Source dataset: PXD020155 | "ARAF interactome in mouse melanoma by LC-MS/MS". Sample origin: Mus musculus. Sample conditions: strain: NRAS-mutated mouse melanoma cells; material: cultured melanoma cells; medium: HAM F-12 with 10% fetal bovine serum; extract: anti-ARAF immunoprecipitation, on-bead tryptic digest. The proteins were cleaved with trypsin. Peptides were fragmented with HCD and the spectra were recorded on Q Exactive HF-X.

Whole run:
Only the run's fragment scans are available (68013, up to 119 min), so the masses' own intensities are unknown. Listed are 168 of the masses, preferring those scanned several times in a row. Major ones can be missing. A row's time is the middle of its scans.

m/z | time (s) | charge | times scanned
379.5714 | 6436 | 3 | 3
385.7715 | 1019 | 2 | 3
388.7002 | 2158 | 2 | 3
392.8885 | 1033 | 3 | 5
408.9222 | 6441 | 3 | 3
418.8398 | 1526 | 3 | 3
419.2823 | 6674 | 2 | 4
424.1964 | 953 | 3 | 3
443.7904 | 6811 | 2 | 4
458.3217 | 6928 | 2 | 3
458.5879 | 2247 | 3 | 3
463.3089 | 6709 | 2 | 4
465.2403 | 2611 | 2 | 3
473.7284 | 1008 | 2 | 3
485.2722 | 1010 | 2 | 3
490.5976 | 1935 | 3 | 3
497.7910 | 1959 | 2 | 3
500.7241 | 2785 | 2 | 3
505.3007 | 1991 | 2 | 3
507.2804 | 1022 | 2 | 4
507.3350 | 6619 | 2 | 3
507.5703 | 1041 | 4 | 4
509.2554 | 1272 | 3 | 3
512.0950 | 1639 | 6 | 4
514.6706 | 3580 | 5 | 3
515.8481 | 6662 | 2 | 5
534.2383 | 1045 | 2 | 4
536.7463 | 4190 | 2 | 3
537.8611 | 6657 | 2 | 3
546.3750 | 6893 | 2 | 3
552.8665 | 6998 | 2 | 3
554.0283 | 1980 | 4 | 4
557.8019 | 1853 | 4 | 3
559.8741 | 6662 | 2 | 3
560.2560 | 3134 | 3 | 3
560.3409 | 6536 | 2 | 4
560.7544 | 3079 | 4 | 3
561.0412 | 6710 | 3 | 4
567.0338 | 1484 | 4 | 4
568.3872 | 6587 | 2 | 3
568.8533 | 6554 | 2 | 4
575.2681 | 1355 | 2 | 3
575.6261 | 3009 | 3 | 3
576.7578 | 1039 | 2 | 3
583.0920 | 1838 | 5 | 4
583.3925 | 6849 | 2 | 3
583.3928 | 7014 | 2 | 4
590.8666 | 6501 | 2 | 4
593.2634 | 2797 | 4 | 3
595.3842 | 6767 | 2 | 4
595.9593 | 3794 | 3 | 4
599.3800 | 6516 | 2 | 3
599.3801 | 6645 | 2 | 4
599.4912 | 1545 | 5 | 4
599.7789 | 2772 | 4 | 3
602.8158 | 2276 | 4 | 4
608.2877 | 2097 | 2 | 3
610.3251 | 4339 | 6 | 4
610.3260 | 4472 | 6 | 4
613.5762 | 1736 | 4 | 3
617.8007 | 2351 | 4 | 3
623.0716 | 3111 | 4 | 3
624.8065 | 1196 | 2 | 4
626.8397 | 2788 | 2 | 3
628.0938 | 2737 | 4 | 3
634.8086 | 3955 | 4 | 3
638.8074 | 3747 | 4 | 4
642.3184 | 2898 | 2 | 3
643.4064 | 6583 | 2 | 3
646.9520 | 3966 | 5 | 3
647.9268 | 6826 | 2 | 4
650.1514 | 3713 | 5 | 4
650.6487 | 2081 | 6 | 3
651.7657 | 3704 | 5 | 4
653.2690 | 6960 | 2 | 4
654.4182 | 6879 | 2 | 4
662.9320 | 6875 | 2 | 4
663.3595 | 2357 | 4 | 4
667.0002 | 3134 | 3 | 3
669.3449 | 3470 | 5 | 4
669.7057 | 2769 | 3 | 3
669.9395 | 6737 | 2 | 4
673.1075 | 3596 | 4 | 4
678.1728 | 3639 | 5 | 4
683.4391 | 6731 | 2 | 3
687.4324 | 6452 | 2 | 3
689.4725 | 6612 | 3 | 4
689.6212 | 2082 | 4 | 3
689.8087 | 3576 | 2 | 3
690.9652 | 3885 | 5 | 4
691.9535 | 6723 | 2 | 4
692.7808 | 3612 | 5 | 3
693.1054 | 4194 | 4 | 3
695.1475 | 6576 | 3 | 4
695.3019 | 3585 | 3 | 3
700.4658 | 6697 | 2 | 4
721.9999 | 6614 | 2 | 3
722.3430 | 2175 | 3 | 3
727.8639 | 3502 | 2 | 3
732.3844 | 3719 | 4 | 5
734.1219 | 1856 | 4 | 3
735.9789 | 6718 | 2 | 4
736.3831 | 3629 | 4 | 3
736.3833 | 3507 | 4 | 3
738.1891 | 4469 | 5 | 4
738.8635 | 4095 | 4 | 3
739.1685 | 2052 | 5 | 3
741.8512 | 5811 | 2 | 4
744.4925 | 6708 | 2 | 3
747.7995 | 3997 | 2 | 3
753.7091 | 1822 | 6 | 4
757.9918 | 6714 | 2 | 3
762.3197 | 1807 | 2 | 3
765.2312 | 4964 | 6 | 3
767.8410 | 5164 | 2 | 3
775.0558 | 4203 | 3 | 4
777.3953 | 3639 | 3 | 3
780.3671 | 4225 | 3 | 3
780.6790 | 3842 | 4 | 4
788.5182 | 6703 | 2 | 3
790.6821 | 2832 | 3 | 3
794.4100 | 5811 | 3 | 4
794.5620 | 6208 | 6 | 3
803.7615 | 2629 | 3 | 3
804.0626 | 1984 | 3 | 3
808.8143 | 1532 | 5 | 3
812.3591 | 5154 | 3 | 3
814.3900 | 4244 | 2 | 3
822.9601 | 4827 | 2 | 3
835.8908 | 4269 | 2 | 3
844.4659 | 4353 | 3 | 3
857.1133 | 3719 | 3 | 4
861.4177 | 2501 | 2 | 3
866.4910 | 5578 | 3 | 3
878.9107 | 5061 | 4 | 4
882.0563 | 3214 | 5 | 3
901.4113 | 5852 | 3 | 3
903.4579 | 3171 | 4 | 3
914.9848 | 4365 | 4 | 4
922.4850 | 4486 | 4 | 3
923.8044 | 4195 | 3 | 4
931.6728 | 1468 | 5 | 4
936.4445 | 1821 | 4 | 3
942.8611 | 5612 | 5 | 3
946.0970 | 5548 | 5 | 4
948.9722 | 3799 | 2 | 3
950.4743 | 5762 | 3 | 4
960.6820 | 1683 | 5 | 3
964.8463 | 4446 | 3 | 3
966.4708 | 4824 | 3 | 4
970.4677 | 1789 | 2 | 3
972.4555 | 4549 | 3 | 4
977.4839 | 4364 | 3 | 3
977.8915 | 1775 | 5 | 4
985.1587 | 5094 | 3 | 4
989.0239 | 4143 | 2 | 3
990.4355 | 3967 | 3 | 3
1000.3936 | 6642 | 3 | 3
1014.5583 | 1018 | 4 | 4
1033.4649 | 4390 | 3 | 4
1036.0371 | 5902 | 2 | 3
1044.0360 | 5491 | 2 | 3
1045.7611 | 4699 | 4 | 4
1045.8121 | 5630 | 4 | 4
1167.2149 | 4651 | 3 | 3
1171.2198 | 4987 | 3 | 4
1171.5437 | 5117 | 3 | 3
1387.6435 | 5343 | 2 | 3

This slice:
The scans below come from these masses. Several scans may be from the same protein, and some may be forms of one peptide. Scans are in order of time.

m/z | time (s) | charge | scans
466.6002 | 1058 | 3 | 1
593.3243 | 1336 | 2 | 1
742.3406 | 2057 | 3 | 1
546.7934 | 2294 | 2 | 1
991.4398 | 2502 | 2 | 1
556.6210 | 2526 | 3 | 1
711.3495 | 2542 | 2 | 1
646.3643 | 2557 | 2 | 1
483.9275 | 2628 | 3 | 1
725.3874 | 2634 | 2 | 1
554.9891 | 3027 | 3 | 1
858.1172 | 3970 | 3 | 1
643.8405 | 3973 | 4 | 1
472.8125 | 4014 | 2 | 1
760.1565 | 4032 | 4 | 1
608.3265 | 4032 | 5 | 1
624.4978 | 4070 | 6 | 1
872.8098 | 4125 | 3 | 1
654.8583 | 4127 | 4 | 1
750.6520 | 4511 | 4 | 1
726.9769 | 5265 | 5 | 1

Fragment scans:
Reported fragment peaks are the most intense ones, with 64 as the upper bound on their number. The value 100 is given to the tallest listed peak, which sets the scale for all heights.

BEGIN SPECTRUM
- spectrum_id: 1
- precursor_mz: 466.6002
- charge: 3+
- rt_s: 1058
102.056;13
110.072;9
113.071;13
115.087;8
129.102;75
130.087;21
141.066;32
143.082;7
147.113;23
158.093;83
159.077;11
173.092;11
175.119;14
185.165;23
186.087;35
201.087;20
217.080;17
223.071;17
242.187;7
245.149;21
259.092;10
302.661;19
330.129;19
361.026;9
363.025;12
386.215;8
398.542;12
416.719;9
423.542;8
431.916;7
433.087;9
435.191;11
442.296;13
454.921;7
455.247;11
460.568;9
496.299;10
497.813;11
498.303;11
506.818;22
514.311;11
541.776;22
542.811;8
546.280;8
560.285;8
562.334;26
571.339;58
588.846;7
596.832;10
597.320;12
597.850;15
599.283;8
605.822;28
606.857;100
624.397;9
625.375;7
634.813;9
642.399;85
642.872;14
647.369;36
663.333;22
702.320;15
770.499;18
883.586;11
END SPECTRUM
Likeliest peptide: NAAEELKPRNKK (confidence 99%)
Fragment ions:
imm E: 102.056
internal AA-CO: 115.087
y1-H2O: 129.102
y1-NH3: 130.087
internal AA: 143.082
y1: 147.113
a2: 158.093
internal AE-CO: 173.092
b2: 186.087
internal AE: 201.087
internal LK: 242.187
internal EE: 259.092
internal AEE: 330.129
y7++: 442.296
internal KPRN: 496.299
y8-H2O++: 497.813
y8-NH3++: 498.303
y8++: 506.818
y9-H2O++: 562.334
y9++: 571.339
y10-H2O++: 597.850
y10++: 606.857
y5-NH3: 625.375
y5: 642.399
y6: 770.499
y7: 883.586

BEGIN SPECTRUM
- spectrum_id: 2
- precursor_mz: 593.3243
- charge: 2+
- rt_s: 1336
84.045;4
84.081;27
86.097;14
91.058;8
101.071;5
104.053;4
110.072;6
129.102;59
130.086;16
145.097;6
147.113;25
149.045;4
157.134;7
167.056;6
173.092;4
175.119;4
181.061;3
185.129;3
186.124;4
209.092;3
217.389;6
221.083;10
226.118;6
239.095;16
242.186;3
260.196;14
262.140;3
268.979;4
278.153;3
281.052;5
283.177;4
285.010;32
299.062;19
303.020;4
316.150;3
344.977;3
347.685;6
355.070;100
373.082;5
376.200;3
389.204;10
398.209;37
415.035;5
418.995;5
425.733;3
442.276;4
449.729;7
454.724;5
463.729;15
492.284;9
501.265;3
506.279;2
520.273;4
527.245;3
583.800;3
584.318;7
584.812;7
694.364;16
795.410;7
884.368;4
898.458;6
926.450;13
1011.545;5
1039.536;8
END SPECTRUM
Likeliest peptide: ALTRHDTMLK (confidence 99%)
Fragment ions:
imm K-NH3: 84.081
imm L/I: 86.097
imm M: 104.053
imm H: 110.072
y1-H2O: 129.102
y1-NH3: 130.086
y1: 147.113
a2: 157.134
b2: 185.129
y2-H2O: 242.186
y2: 260.196
b6++: 347.685
b7-H2O++: 389.204
b7++: 398.209
b4: 442.276
b8-H2O++: 454.724
b8++: 463.729
y4: 492.284
y8++: 501.265
b9++: 520.273
prec-H2O++: 584.318
prec-NH3++: 584.812
b6: 694.364
b7: 795.410
a8: 898.458
b8: 926.450
a9: 1011.545
b9: 1039.536

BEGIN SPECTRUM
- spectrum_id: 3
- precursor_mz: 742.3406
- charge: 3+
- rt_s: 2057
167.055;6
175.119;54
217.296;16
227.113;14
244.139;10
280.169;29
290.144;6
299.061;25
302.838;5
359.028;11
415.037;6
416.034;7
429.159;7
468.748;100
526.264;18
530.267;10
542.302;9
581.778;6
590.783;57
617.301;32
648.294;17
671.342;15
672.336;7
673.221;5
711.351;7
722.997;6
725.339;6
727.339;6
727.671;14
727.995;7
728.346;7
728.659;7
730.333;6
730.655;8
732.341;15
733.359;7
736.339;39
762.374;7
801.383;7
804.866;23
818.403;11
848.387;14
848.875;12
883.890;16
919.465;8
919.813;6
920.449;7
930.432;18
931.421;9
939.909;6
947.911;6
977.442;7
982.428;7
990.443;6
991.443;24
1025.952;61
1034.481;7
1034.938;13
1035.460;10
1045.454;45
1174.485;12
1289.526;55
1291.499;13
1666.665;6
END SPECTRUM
Likeliest peptide: SRSQASPSEDEDTFELRDR (confidence 99%)
Fragment ions:
y1: 175.119
b2-NH3: 227.113
b2: 244.139
y4++: 280.169
y2: 290.144
internal PSED: 429.159
y7++: 468.748
y8++: 526.264
b5: 530.267
y4-NH3: 542.302
y9-H2O++: 581.778
y9++: 590.783
b6: 617.301
y10++: 648.294
y5-NH3: 671.342
prec-H2O+++: 736.339
b8: 801.383
y13++: 804.866
y6-NH3: 818.403
y14++: 848.387
y15++: 883.890
y7-NH3: 919.465
b9: 930.432
y16++: 947.911
y17-H2O++: 982.428
y17++: 991.443
b18++: 1025.952
y8-NH3: 1034.481
b10: 1045.454
b11: 1174.485
b12: 1289.526
b15: 1666.665

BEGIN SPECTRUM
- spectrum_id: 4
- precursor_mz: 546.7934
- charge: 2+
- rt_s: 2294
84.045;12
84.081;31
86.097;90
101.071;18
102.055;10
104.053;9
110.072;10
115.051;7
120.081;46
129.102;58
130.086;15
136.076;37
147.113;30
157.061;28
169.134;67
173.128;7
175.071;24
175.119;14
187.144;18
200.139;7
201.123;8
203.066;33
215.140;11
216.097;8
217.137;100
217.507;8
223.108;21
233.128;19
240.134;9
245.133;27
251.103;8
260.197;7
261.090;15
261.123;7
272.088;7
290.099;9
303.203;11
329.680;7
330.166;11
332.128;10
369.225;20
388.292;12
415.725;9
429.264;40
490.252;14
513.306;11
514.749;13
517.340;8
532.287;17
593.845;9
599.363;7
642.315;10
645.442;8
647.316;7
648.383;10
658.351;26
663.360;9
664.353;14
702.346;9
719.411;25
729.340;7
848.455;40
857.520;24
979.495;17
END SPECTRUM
Likeliest peptide: IMEAMEKLK (confidence 99%)
Fragment ions:
imm E-H2O: 84.045
imm K-NH3: 84.081
imm L/I: 86.097
imm E: 102.055
imm M: 104.053
y1-H2O: 129.102
y1-NH3: 130.086
y1: 147.113
a2: 217.137
b2: 245.133
y2: 260.197
internal MEA: 332.128
y3: 388.292
y7-H2O++: 415.725
y8++: 490.252
y4: 517.340
y6: 719.411
y7: 848.455
y8: 979.495

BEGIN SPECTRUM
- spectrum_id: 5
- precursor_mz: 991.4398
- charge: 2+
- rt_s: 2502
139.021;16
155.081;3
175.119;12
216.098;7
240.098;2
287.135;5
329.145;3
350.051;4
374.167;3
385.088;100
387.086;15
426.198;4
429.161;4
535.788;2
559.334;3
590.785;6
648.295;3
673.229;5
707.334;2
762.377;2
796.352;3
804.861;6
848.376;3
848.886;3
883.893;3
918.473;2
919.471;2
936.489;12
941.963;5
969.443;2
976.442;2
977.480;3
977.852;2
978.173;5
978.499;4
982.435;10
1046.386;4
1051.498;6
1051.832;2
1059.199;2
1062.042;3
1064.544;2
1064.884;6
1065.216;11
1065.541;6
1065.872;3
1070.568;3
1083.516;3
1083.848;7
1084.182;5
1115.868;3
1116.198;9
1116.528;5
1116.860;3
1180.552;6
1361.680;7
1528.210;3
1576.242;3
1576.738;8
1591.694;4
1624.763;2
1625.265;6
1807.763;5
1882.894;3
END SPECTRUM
Compared with scan 3, this peptide measures about 243.13 Da lighter. Recurring here: scan 3's y1, y9++, y10++, y13++, y14++ and y15++. Shifted by that mass: scan 3's b5 to 287.135 (b3 here), b6 to 374.167 (b4 here), b12 to 1046.386 (b10 here).
Likeliest peptide: SQASPSEDEDTFELRDR (confidence 99%)
Fragment ions:
y1: 175.119
b2: 216.098
b3: 287.135
b4: 374.167
internal PSED: 429.161
y4: 559.334
y9++: 590.785
y10++: 648.295
internal PSEDED: 673.229
y13-NH3++: 796.352
y13++: 804.861
y14++: 848.376
y15++: 883.893
y7-H2O: 918.473
y7-NH3: 919.471
y7: 936.489
prec-H2O++: 982.435
b10: 1046.386
y9: 1180.552
y13-NH3: 1591.694
b16: 1807.763

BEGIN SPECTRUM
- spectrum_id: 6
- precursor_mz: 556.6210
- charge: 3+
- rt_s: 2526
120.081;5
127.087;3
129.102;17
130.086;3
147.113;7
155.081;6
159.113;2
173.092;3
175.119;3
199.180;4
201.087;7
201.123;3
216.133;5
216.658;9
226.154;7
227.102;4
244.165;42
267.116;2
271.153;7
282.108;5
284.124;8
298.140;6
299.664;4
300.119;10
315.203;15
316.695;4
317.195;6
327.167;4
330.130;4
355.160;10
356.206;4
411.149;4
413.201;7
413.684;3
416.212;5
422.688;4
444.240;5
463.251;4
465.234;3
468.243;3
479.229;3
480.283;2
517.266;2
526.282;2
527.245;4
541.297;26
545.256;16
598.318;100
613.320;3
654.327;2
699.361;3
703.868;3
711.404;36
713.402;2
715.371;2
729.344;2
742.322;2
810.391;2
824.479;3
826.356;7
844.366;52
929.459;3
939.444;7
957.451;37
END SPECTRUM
Likeliest peptide: SKAEEPSDLIGPEAPK (confidence 99%)
Fragment ions:
internal GP-CO: 127.087
y1-H2O: 129.102
y1-NH3: 130.086
y1: 147.113
internal GP: 155.081
internal AE-CO: 173.092
internal AE: 201.087
b2: 216.133
y2-H2O: 226.154
internal EP: 227.102
y2: 244.165
y5++: 271.153
internal PSD-H2O: 282.108
internal GPE: 284.124
internal PEA: 298.140
y6++: 299.664
internal PSD: 300.119
y3: 315.203
internal AEE: 330.130
internal GPEA: 355.160
y7++: 356.206
internal PSDL: 413.201
b8-H2O++: 413.684
b4: 416.212
b8++: 422.688
y4: 444.240
b9++: 479.229
b5-H2O: 527.245
y5: 541.297
b5: 545.256
y6: 598.318
y7: 711.404
b7: 729.344
y8: 824.479
b8-H2O: 826.356
b8: 844.366
a9: 929.459
b9-H2O: 939.444
b9: 957.451

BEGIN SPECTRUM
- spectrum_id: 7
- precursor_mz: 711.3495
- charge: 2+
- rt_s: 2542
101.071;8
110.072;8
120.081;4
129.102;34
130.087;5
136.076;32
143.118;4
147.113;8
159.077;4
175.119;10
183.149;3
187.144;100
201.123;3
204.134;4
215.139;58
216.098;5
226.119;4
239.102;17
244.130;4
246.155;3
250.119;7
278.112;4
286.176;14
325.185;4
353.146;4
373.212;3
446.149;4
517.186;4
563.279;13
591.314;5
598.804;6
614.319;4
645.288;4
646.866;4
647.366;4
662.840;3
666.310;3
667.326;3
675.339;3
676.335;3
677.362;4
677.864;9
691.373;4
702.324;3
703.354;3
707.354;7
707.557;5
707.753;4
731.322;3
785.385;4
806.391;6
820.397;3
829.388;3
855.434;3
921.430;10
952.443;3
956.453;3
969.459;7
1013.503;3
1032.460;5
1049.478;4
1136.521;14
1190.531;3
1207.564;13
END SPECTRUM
Likeliest peptide: TLASQDDKPLNYG (confidence 99%)
Fragment ions:
imm Q: 101.071
imm Y: 136.076
internal AS: 159.077
a2: 187.144
b2: 215.139
internal SQ: 216.098
y2: 239.102
internal DK: 244.130
internal NY-CO: 250.119
internal NY: 278.112
b3: 286.176
internal PLN: 325.185
y3: 353.146
b4: 373.212
internal SQDD: 446.149
y5: 563.279
y6: 691.373
b7: 731.322
y7: 806.391
y8: 921.430
b9: 956.453
y9-NH3: 1032.460
y9: 1049.478
y10: 1136.521
y11-NH3: 1190.531
y11: 1207.564

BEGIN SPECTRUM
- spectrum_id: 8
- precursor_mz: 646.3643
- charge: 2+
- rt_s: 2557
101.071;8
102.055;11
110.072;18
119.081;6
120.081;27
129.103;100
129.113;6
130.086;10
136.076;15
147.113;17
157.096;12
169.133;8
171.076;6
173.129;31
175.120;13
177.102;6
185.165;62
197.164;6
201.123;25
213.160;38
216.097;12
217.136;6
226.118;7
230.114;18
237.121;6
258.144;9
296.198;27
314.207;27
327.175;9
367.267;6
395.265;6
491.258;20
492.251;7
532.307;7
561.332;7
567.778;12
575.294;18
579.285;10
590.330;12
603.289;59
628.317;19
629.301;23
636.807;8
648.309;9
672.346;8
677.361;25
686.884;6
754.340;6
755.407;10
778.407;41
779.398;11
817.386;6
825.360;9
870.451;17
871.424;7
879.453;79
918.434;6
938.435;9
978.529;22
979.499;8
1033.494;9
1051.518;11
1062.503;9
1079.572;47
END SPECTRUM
Likeliest peptide: LVTVTTSVGTGTR (confidence 99%)
Fragment ions:
imm R: 129.113
y1: 175.120
a2: 185.165
b2: 213.160
internal GTG: 216.097
internal VGT: 258.144
b3-H2O: 296.198
b3: 314.207
b4-H2O: 395.265
y5: 491.258
y6: 590.330
y7: 677.361
y8: 778.407
y9: 879.453
y10: 978.529
y11: 1079.572

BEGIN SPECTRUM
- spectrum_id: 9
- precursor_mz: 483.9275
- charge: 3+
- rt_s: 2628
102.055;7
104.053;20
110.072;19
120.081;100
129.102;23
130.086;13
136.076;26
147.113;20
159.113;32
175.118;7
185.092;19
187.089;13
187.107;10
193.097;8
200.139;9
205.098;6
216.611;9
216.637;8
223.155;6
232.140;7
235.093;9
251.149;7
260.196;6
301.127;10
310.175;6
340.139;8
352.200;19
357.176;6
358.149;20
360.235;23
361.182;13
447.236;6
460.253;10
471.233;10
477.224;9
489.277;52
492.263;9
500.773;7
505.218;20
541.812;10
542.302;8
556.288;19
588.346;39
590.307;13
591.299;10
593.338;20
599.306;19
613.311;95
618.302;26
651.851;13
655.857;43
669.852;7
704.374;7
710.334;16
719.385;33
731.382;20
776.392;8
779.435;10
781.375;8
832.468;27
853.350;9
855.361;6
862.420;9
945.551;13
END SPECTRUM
Likeliest peptide: FGYHIIMVEGRK (confidence 99%)
Fragment ions:
imm E: 102.055
imm M: 104.053
imm H: 110.072
imm F: 120.081
y1-H2O: 129.102
y1-NH3: 130.086
imm Y: 136.076
y1: 147.113
b2-H2O: 187.089
b2: 205.098
internal HI-CO: 223.155
internal HI: 251.149
internal YH: 301.127
internal GYH: 358.149
y3: 360.235
internal GYHI: 471.233
a4: 477.224
y4: 489.277
b4: 505.218
y9++: 541.812
y5: 588.346
a5: 590.307
b5: 618.302
y11++: 651.851
y6: 719.385
b6: 731.382
y7: 832.468
b7: 862.420
y8: 945.551

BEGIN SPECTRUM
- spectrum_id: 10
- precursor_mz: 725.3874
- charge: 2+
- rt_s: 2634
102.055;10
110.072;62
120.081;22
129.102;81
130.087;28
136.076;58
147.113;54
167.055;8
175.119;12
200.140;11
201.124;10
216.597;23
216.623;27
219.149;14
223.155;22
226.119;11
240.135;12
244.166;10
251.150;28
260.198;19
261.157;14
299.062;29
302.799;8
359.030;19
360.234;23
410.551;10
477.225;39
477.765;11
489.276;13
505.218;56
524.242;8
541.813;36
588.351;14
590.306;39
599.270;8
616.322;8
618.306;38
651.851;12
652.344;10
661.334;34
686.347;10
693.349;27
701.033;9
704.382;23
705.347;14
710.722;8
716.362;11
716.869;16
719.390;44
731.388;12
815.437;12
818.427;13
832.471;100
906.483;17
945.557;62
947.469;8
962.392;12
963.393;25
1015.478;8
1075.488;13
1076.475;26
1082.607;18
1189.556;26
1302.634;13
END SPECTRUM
The same neutral mass as scan 9, in a different charge state and at about the same time. Recurring here: scan 9's y3, y4, y5, y6, y7, y8, y9++ and y11++.
Likeliest peptide: FGYHIIMVEGRK (confidence 99%)
Fragment ions:
imm E: 102.055
imm H: 110.072
imm F: 120.081
y1-H2O: 129.102
y1-NH3: 130.087
imm Y: 136.076
y1: 147.113
internal HI-CO: 223.155
internal HI: 251.150
y3: 360.234
a4: 477.225
y4: 489.276
b4: 505.218
y9++: 541.813
y5: 588.351
a5: 590.306
b5: 618.306
y11++: 651.851
b11++: 652.344
prec-NH3++: 716.869
y6: 719.390
b6: 731.388
y7-NH3: 815.437
y7: 832.471
y8: 945.557
y9: 1082.607

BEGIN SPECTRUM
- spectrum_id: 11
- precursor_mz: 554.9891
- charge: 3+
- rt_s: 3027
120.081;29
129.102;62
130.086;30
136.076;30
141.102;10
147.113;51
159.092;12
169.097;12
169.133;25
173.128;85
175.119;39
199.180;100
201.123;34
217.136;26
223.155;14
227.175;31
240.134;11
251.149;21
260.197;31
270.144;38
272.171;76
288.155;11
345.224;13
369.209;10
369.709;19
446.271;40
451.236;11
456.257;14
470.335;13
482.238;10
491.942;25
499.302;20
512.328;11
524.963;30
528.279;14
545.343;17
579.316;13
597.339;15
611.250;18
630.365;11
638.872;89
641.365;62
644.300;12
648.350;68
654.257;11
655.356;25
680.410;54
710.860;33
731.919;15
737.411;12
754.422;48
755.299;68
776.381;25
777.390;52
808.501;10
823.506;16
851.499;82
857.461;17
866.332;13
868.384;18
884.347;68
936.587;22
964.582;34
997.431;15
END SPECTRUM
Likeliest peptide: SLSVPAAGTAKPPTLPR (confidence 90%)
Fragment ions:
a2: 173.128
y1: 175.119
b2: 201.123
internal PAA: 240.134
b3-H2O: 270.144
y2: 272.171
b3: 288.155
b4-H2O: 369.209
y13-NH3++: 630.365
y13++: 638.872
y6: 680.410
y15++: 731.919
y7: 808.501

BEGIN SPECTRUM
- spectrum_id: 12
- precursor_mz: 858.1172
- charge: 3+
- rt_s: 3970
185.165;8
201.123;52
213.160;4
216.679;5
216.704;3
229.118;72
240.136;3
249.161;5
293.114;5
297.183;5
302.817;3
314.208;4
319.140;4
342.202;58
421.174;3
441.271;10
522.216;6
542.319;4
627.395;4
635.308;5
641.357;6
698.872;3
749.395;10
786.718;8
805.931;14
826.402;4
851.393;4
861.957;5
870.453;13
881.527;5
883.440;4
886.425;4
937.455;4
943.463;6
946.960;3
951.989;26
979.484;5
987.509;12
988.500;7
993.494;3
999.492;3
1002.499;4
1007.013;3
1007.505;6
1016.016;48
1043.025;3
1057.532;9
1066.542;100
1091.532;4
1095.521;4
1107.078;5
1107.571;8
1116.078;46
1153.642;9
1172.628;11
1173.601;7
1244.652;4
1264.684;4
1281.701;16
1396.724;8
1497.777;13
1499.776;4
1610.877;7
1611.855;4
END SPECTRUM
Likeliest peptide: DLLVTGAYEITDQSGGAGGLRTHLK (confidence 99%)
Fragment ions:
internal LV-CO: 185.165
a2: 201.123
internal LV: 213.160
b2: 229.118
internal YE: 293.114
a3: 314.208
b3: 342.202
internal GAYE: 421.174
b4: 441.271
b5: 542.319
y13++: 641.357
y14++: 698.872
y15++: 749.395
y16++: 805.931
y17++: 870.453
y8: 881.527
y18-NH3++: 943.463
y18++: 951.989
y19++: 987.509
y20-H2O++: 1007.013
y20-NH3++: 1007.505
y20++: 1016.016
y21-H2O++: 1057.532
y21++: 1066.542
y22-H2O++: 1107.078
y22-NH3++: 1107.571
y22++: 1116.078
y12: 1153.642
y23++: 1172.628
y13-NH3: 1264.684
y13: 1281.701
y14: 1396.724
y15: 1497.777
y16: 1610.877

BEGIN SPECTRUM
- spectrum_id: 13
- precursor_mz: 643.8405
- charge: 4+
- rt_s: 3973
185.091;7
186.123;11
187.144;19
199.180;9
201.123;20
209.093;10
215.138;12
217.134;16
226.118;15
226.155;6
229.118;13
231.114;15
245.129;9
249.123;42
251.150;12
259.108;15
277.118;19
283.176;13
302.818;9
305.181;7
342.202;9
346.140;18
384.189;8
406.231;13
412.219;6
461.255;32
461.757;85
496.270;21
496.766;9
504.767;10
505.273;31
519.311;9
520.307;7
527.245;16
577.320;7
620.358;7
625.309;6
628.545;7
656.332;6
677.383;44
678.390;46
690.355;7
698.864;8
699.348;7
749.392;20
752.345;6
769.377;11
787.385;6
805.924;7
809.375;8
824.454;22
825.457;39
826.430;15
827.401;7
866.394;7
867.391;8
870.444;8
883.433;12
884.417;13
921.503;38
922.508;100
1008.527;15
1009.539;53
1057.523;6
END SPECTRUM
The same neutral mass as scan 12, at another charge and at about the same time. Recurring here: scan 12's b2, b3, y14++, y15++, y16++ and y17++.
Likeliest peptide: DLLVTGAYEITDQSGGAGGLRTHLK (confidence 90%)
Fragment ions:
a2: 201.123
b2: 229.118
b3: 342.202
y12++: 577.320
y14-NH3++: 690.355
y14++: 698.864
y15++: 749.392
y16++: 805.924
y17++: 870.444
y21-H2O++: 1057.523

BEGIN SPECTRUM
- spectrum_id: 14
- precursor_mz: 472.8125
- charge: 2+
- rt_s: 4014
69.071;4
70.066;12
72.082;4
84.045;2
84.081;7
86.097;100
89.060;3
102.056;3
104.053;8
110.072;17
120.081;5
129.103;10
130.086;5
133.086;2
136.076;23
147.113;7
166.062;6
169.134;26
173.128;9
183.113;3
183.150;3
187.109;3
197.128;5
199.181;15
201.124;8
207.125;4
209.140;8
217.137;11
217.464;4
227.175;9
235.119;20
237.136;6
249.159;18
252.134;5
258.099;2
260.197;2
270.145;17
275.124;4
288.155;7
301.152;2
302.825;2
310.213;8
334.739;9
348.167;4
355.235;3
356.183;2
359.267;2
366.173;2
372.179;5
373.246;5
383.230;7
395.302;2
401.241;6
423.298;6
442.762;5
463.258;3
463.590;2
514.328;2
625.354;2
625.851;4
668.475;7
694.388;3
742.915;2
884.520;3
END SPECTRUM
Likeliest peptide: no confident match

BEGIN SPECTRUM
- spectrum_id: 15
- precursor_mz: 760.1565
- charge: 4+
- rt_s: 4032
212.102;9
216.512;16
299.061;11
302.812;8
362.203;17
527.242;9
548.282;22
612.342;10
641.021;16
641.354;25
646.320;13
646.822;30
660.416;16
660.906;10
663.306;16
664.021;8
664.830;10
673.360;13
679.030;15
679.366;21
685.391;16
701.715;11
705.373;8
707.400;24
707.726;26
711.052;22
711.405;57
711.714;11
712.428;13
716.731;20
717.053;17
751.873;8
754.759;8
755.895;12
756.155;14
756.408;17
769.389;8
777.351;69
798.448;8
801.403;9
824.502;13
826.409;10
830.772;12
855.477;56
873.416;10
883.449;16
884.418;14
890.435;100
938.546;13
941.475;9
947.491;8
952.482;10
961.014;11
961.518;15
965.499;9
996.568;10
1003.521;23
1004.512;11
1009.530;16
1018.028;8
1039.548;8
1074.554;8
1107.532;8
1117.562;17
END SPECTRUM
Likeliest peptide: VDRLAGVINFQRPKDPNNLLNDWSQK (confidence 99%)
Fragment ions:
internal PN: 212.102
y3: 362.203
y4: 548.282
b6: 612.342
b17+++: 641.021
b17+++ isotope: 641.354
y5: 663.306
y11++: 664.830
b18+++: 679.030
b18+++ isotope: 679.366
b12++: 685.391
b7: 711.405
b19+++: 716.731
prec-NH3++++: 755.895
y6: 777.351
b8: 824.502
y14-NH3++: 826.409
b22+++: 830.772
b15++: 855.477
y7-NH3: 873.416
y7: 890.435
b9: 938.546
b17++: 961.014
b17++ isotope: 961.518
y8: 1003.521
b18-NH3++: 1009.530
b18++: 1018.028
y9: 1117.562

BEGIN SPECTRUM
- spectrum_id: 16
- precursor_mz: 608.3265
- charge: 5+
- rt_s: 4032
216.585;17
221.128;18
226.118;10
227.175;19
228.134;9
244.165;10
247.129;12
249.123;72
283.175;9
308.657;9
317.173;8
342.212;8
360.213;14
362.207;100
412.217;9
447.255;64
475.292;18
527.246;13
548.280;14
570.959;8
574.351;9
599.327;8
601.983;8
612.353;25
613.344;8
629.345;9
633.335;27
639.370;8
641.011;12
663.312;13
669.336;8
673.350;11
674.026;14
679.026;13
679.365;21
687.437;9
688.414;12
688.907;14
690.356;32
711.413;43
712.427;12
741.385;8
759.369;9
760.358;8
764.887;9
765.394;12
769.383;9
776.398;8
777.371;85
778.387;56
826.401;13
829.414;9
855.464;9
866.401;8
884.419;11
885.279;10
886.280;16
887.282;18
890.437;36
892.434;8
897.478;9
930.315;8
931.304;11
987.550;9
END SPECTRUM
The same neutral mass as scan 15, at another charge and at about the same time. Recurring here: scan 15's b7, b15++, b17+++, b18+++, y3, y4, y5 and y7.
Likeliest peptide: VDRLAGVINFQRPKDPNNLLNDWSQK (confidence 90%)
Fragment ions:
internal AGV: 228.134
y3: 362.207
y4: 548.280
b6: 612.353
b17+++: 641.011
y5: 663.312
b18+++: 679.026
b18+++ isotope: 679.365
b7: 711.413
y19+++: 776.398
y14-NH3++: 826.401
b15++: 855.464
y7: 890.437

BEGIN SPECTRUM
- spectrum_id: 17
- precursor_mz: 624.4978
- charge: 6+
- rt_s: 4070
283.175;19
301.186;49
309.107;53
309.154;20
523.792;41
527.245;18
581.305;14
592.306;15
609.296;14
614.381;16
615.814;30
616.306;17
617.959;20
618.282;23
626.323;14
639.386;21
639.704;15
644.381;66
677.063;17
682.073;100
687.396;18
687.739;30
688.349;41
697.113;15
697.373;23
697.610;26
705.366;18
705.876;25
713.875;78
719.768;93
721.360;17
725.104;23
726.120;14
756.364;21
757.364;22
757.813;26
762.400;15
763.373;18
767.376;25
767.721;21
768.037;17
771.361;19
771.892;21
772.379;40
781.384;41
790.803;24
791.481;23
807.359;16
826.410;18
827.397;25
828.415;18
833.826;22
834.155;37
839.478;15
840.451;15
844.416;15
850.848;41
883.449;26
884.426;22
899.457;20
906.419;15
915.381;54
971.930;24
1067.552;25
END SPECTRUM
Likeliest peptide: QNKPTGFALGSIEGRVAIHYINPPNPAKDNFTFK (confidence 60%)
Fragment ions:
b6-NH3: 609.296
b6: 626.323
y12++: 688.349
b7-NH3: 756.364
y6: 771.361
b8-H2O: 826.410
b8-NH3: 827.397
b8: 844.416
y15++: 883.449
y7: 899.457
y9: 1067.552

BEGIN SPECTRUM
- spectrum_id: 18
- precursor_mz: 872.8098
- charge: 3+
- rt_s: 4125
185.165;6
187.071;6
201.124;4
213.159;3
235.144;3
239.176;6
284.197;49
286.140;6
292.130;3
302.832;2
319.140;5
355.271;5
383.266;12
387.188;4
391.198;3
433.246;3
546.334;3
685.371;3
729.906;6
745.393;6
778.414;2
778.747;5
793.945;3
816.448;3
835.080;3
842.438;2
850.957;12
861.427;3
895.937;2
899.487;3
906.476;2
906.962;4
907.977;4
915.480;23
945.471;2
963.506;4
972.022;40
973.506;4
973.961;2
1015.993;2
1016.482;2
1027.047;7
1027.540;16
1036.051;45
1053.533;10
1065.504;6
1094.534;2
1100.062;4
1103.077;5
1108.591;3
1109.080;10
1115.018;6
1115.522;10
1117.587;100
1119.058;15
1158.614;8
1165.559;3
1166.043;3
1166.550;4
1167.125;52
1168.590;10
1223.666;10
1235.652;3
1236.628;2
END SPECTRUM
Likeliest peptide: GLIVYQLENQPSEFRRIESPLK (confidence 90%)
Fragment ions:
internal IV-CO: 185.165
internal IV: 213.159
b3: 284.197
internal YQ: 292.130
a4: 355.271
b4: 383.266
internal VYQ: 391.198
b5: 546.334
y12++: 729.906
y19+++: 778.414
y19+++ isotope: 778.747
y13++: 793.945
y14-NH3++: 842.438
y14++: 850.957
b8-NH3: 899.487
y15-H2O++: 906.476
y15-NH3++: 906.962
y15++: 915.480
y16-NH3++: 963.506
y16++: 972.022
y17-H2O++: 1027.047
y17-NH3++: 1027.540
y17++: 1036.051
y18-H2O++: 1108.591
y18-NH3++: 1109.080
y18++: 1117.587
b10: 1158.614
y19++: 1167.125
y20++: 1223.666
b21++: 1235.652

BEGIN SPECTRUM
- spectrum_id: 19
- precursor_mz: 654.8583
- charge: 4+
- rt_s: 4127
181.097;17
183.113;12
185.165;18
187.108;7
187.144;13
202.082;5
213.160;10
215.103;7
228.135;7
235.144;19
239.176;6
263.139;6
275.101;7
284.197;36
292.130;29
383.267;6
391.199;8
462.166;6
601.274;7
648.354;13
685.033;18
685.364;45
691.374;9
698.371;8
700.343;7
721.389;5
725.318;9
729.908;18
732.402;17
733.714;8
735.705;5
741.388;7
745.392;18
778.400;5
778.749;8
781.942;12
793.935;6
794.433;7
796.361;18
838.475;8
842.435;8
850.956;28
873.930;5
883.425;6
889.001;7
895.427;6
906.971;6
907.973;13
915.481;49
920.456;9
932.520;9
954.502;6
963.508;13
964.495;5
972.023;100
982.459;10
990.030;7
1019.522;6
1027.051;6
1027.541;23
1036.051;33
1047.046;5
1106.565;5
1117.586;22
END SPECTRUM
Same neutral mass as scan 18, at another charge and at about the same time. Shared peaks include scan 18's b4, y12++, y13++, y14++, y15++, y16++, y17++ and y18++.
Likeliest peptide: GLIVYQLENQPSEFRRIESPLK (confidence 90%)
Fragment ions:
internal IV-CO: 185.165
internal IV: 213.160
internal VY-CO: 235.144
internal VY: 263.139
b3: 284.197
internal YQ: 292.130
b4: 383.267
internal VYQ: 391.199
y16+++: 648.354
y12-NH3++: 721.389
y12++: 729.908
y18+++: 745.392
y13++: 793.935
y13++ isotope: 794.433
y14++: 850.956
y15-NH3++: 906.971
y15++: 915.481
y16-NH3++: 963.508
y16++: 972.023
y17-H2O++: 1027.051
y17-NH3++: 1027.541
y17++: 1036.051
y18++: 1117.586

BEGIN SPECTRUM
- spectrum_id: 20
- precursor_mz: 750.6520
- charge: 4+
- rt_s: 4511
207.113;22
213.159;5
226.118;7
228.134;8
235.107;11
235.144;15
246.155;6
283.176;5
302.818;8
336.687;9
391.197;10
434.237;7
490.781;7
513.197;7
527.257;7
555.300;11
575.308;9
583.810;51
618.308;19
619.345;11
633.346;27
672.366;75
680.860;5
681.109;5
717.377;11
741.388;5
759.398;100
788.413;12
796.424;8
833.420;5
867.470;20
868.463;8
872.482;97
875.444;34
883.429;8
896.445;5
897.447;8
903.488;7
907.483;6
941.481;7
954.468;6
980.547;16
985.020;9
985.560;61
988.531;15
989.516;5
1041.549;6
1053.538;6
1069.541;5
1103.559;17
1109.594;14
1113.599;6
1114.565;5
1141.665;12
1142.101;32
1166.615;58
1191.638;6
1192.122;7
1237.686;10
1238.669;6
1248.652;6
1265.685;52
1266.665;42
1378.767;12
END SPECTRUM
Likeliest peptide: YVQLNVGGSLYYTTVRALTRHDTMLK (confidence 90%)
Fragment ions:
a2: 235.144
b3: 391.197
y15++: 903.488
y16++: 985.020
y17++: 1041.549
y19++: 1113.599
y20++: 1142.101
y21++: 1191.638
y22++: 1248.652
Apparently also in the isolation window: LVSRPQDALEGVILSPSLEAR (3+, m/z 750.75): b2 213.159, y2 246.155, y6 672.366, y7 759.398, b8 867.470, y8 872.482, b9 980.547, b10 1109.594, y11 1141.665, b11 1166.615, b12 1265.685, b13 1378.767

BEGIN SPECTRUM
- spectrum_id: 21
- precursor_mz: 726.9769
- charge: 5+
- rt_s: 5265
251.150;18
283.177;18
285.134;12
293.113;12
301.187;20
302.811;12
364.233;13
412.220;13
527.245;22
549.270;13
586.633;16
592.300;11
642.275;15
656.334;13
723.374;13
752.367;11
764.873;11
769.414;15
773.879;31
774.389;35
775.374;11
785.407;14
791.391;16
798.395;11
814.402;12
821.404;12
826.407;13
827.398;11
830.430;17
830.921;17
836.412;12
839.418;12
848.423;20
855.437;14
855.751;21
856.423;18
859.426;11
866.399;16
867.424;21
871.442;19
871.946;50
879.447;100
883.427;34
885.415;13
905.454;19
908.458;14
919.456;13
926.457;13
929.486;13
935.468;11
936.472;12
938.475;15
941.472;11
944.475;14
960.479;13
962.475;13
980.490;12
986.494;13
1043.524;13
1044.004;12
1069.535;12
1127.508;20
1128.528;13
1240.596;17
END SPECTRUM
Likeliest peptide: HFGTILNYLRDDTITLPQSRQEIQELMAEAK (confidence 90%)
Fragment ions:
b2: 285.134
y5: 549.270
y15+++: 586.633
b13-H2O++: 764.873
b13++: 773.879
y7: 791.391
b14++: 830.430
y14++: 830.921
b15-H2O++: 871.946
y15++: 879.447
y8: 919.456

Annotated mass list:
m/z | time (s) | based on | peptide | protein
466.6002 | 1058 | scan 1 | NAAEELKPRNKK | Rae1
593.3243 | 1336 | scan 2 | ALTRHDTMLK | Tnfaip1
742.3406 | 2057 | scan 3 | SRSQASPSEDEDTFELRDR | Tnfaip1
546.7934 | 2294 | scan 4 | IMEAMEKLK | Pin4
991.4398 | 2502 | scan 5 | SQASPSEDEDTFELRDR | Tnfaip1
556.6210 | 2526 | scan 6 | SKAEEPSDLIGPEAPK | Nkap
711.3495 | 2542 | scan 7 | TLASQDDKPLNYG | Nkap
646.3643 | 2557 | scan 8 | LVTVTTSVGTGTR | Tsc2 (or a close relative)
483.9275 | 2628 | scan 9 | FGYHIIMVEGRK | Pin4
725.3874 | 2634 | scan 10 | FGYHIIMVEGRK | Pin4
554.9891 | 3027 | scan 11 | SLSVPAAGTAKPPTLPR | Tsc2 (or a close relative)
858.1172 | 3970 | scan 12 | DLLVTGAYEITDQSGGAGGLRTHLK | Tmed10
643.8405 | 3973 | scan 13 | DLLVTGAYEITDQSGGAGGLRTHLK | Tmed10
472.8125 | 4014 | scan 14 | not assigned | -
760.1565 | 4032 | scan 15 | VDRLAGVINFQRPKDPNNLLNDWSQK | Psmd12
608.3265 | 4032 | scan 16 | VDRLAGVINFQRPKDPNNLLNDWSQK | Psmd12
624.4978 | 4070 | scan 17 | QNKPTGFALGSIEGRVAIHYINPPNPAKDNFTFK (uncertain) | Rae1, if the peptide is right
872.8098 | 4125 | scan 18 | GLIVYQLENQPSEFRRIESPLK | Rae1
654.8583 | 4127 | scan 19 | GLIVYQLENQPSEFRRIESPLK | Rae1
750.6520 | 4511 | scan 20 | YVQLNVGGSLYYTTVRALTRHDTMLK | Tnfaip1
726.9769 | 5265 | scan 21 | HFGTILNYLRDDTITLPQSRQEIQELMAEAK | Tnfaip1

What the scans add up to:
- Scans 1, 18 and 19: 2 peptides of mRNA export factor (Rae1, Q8C570). These scans cover residues 191-212 and 357-368 of its 368 residues. Scan 17 may belong here too.
- Scans 2, 3, 5, 20 and 21: 5 peptides of BTB/POZ domain-containing adapter for CUL3-mediated RhoA degradation protein 2 (Tnfaip1, O70479). These scans cover residues 29-54, 79-109 and 273-291 of its 316 residues.
- Scans 4, 9 and 10: 2 peptides of Peptidyl-prolyl cis-trans isomerase NIMA-interacting 4 (Pin4, Q9CWW6). These scans cover residues 51-59 and 120-131 of its 131 residues.
- Scans 6 and 7: 2 peptides of NF-kappa-B-activating protein (Nkap, Q9D0F4). These scans cover residues 282-310 of its 415 residues.
- Scans 8 and 11: 2 peptides of Isoform E of Tuberin (Tsc2, Q61037-6). These scans cover residues 1066-1078 and 1252-1268 of its 1786 residues. Each could also come from a close relative.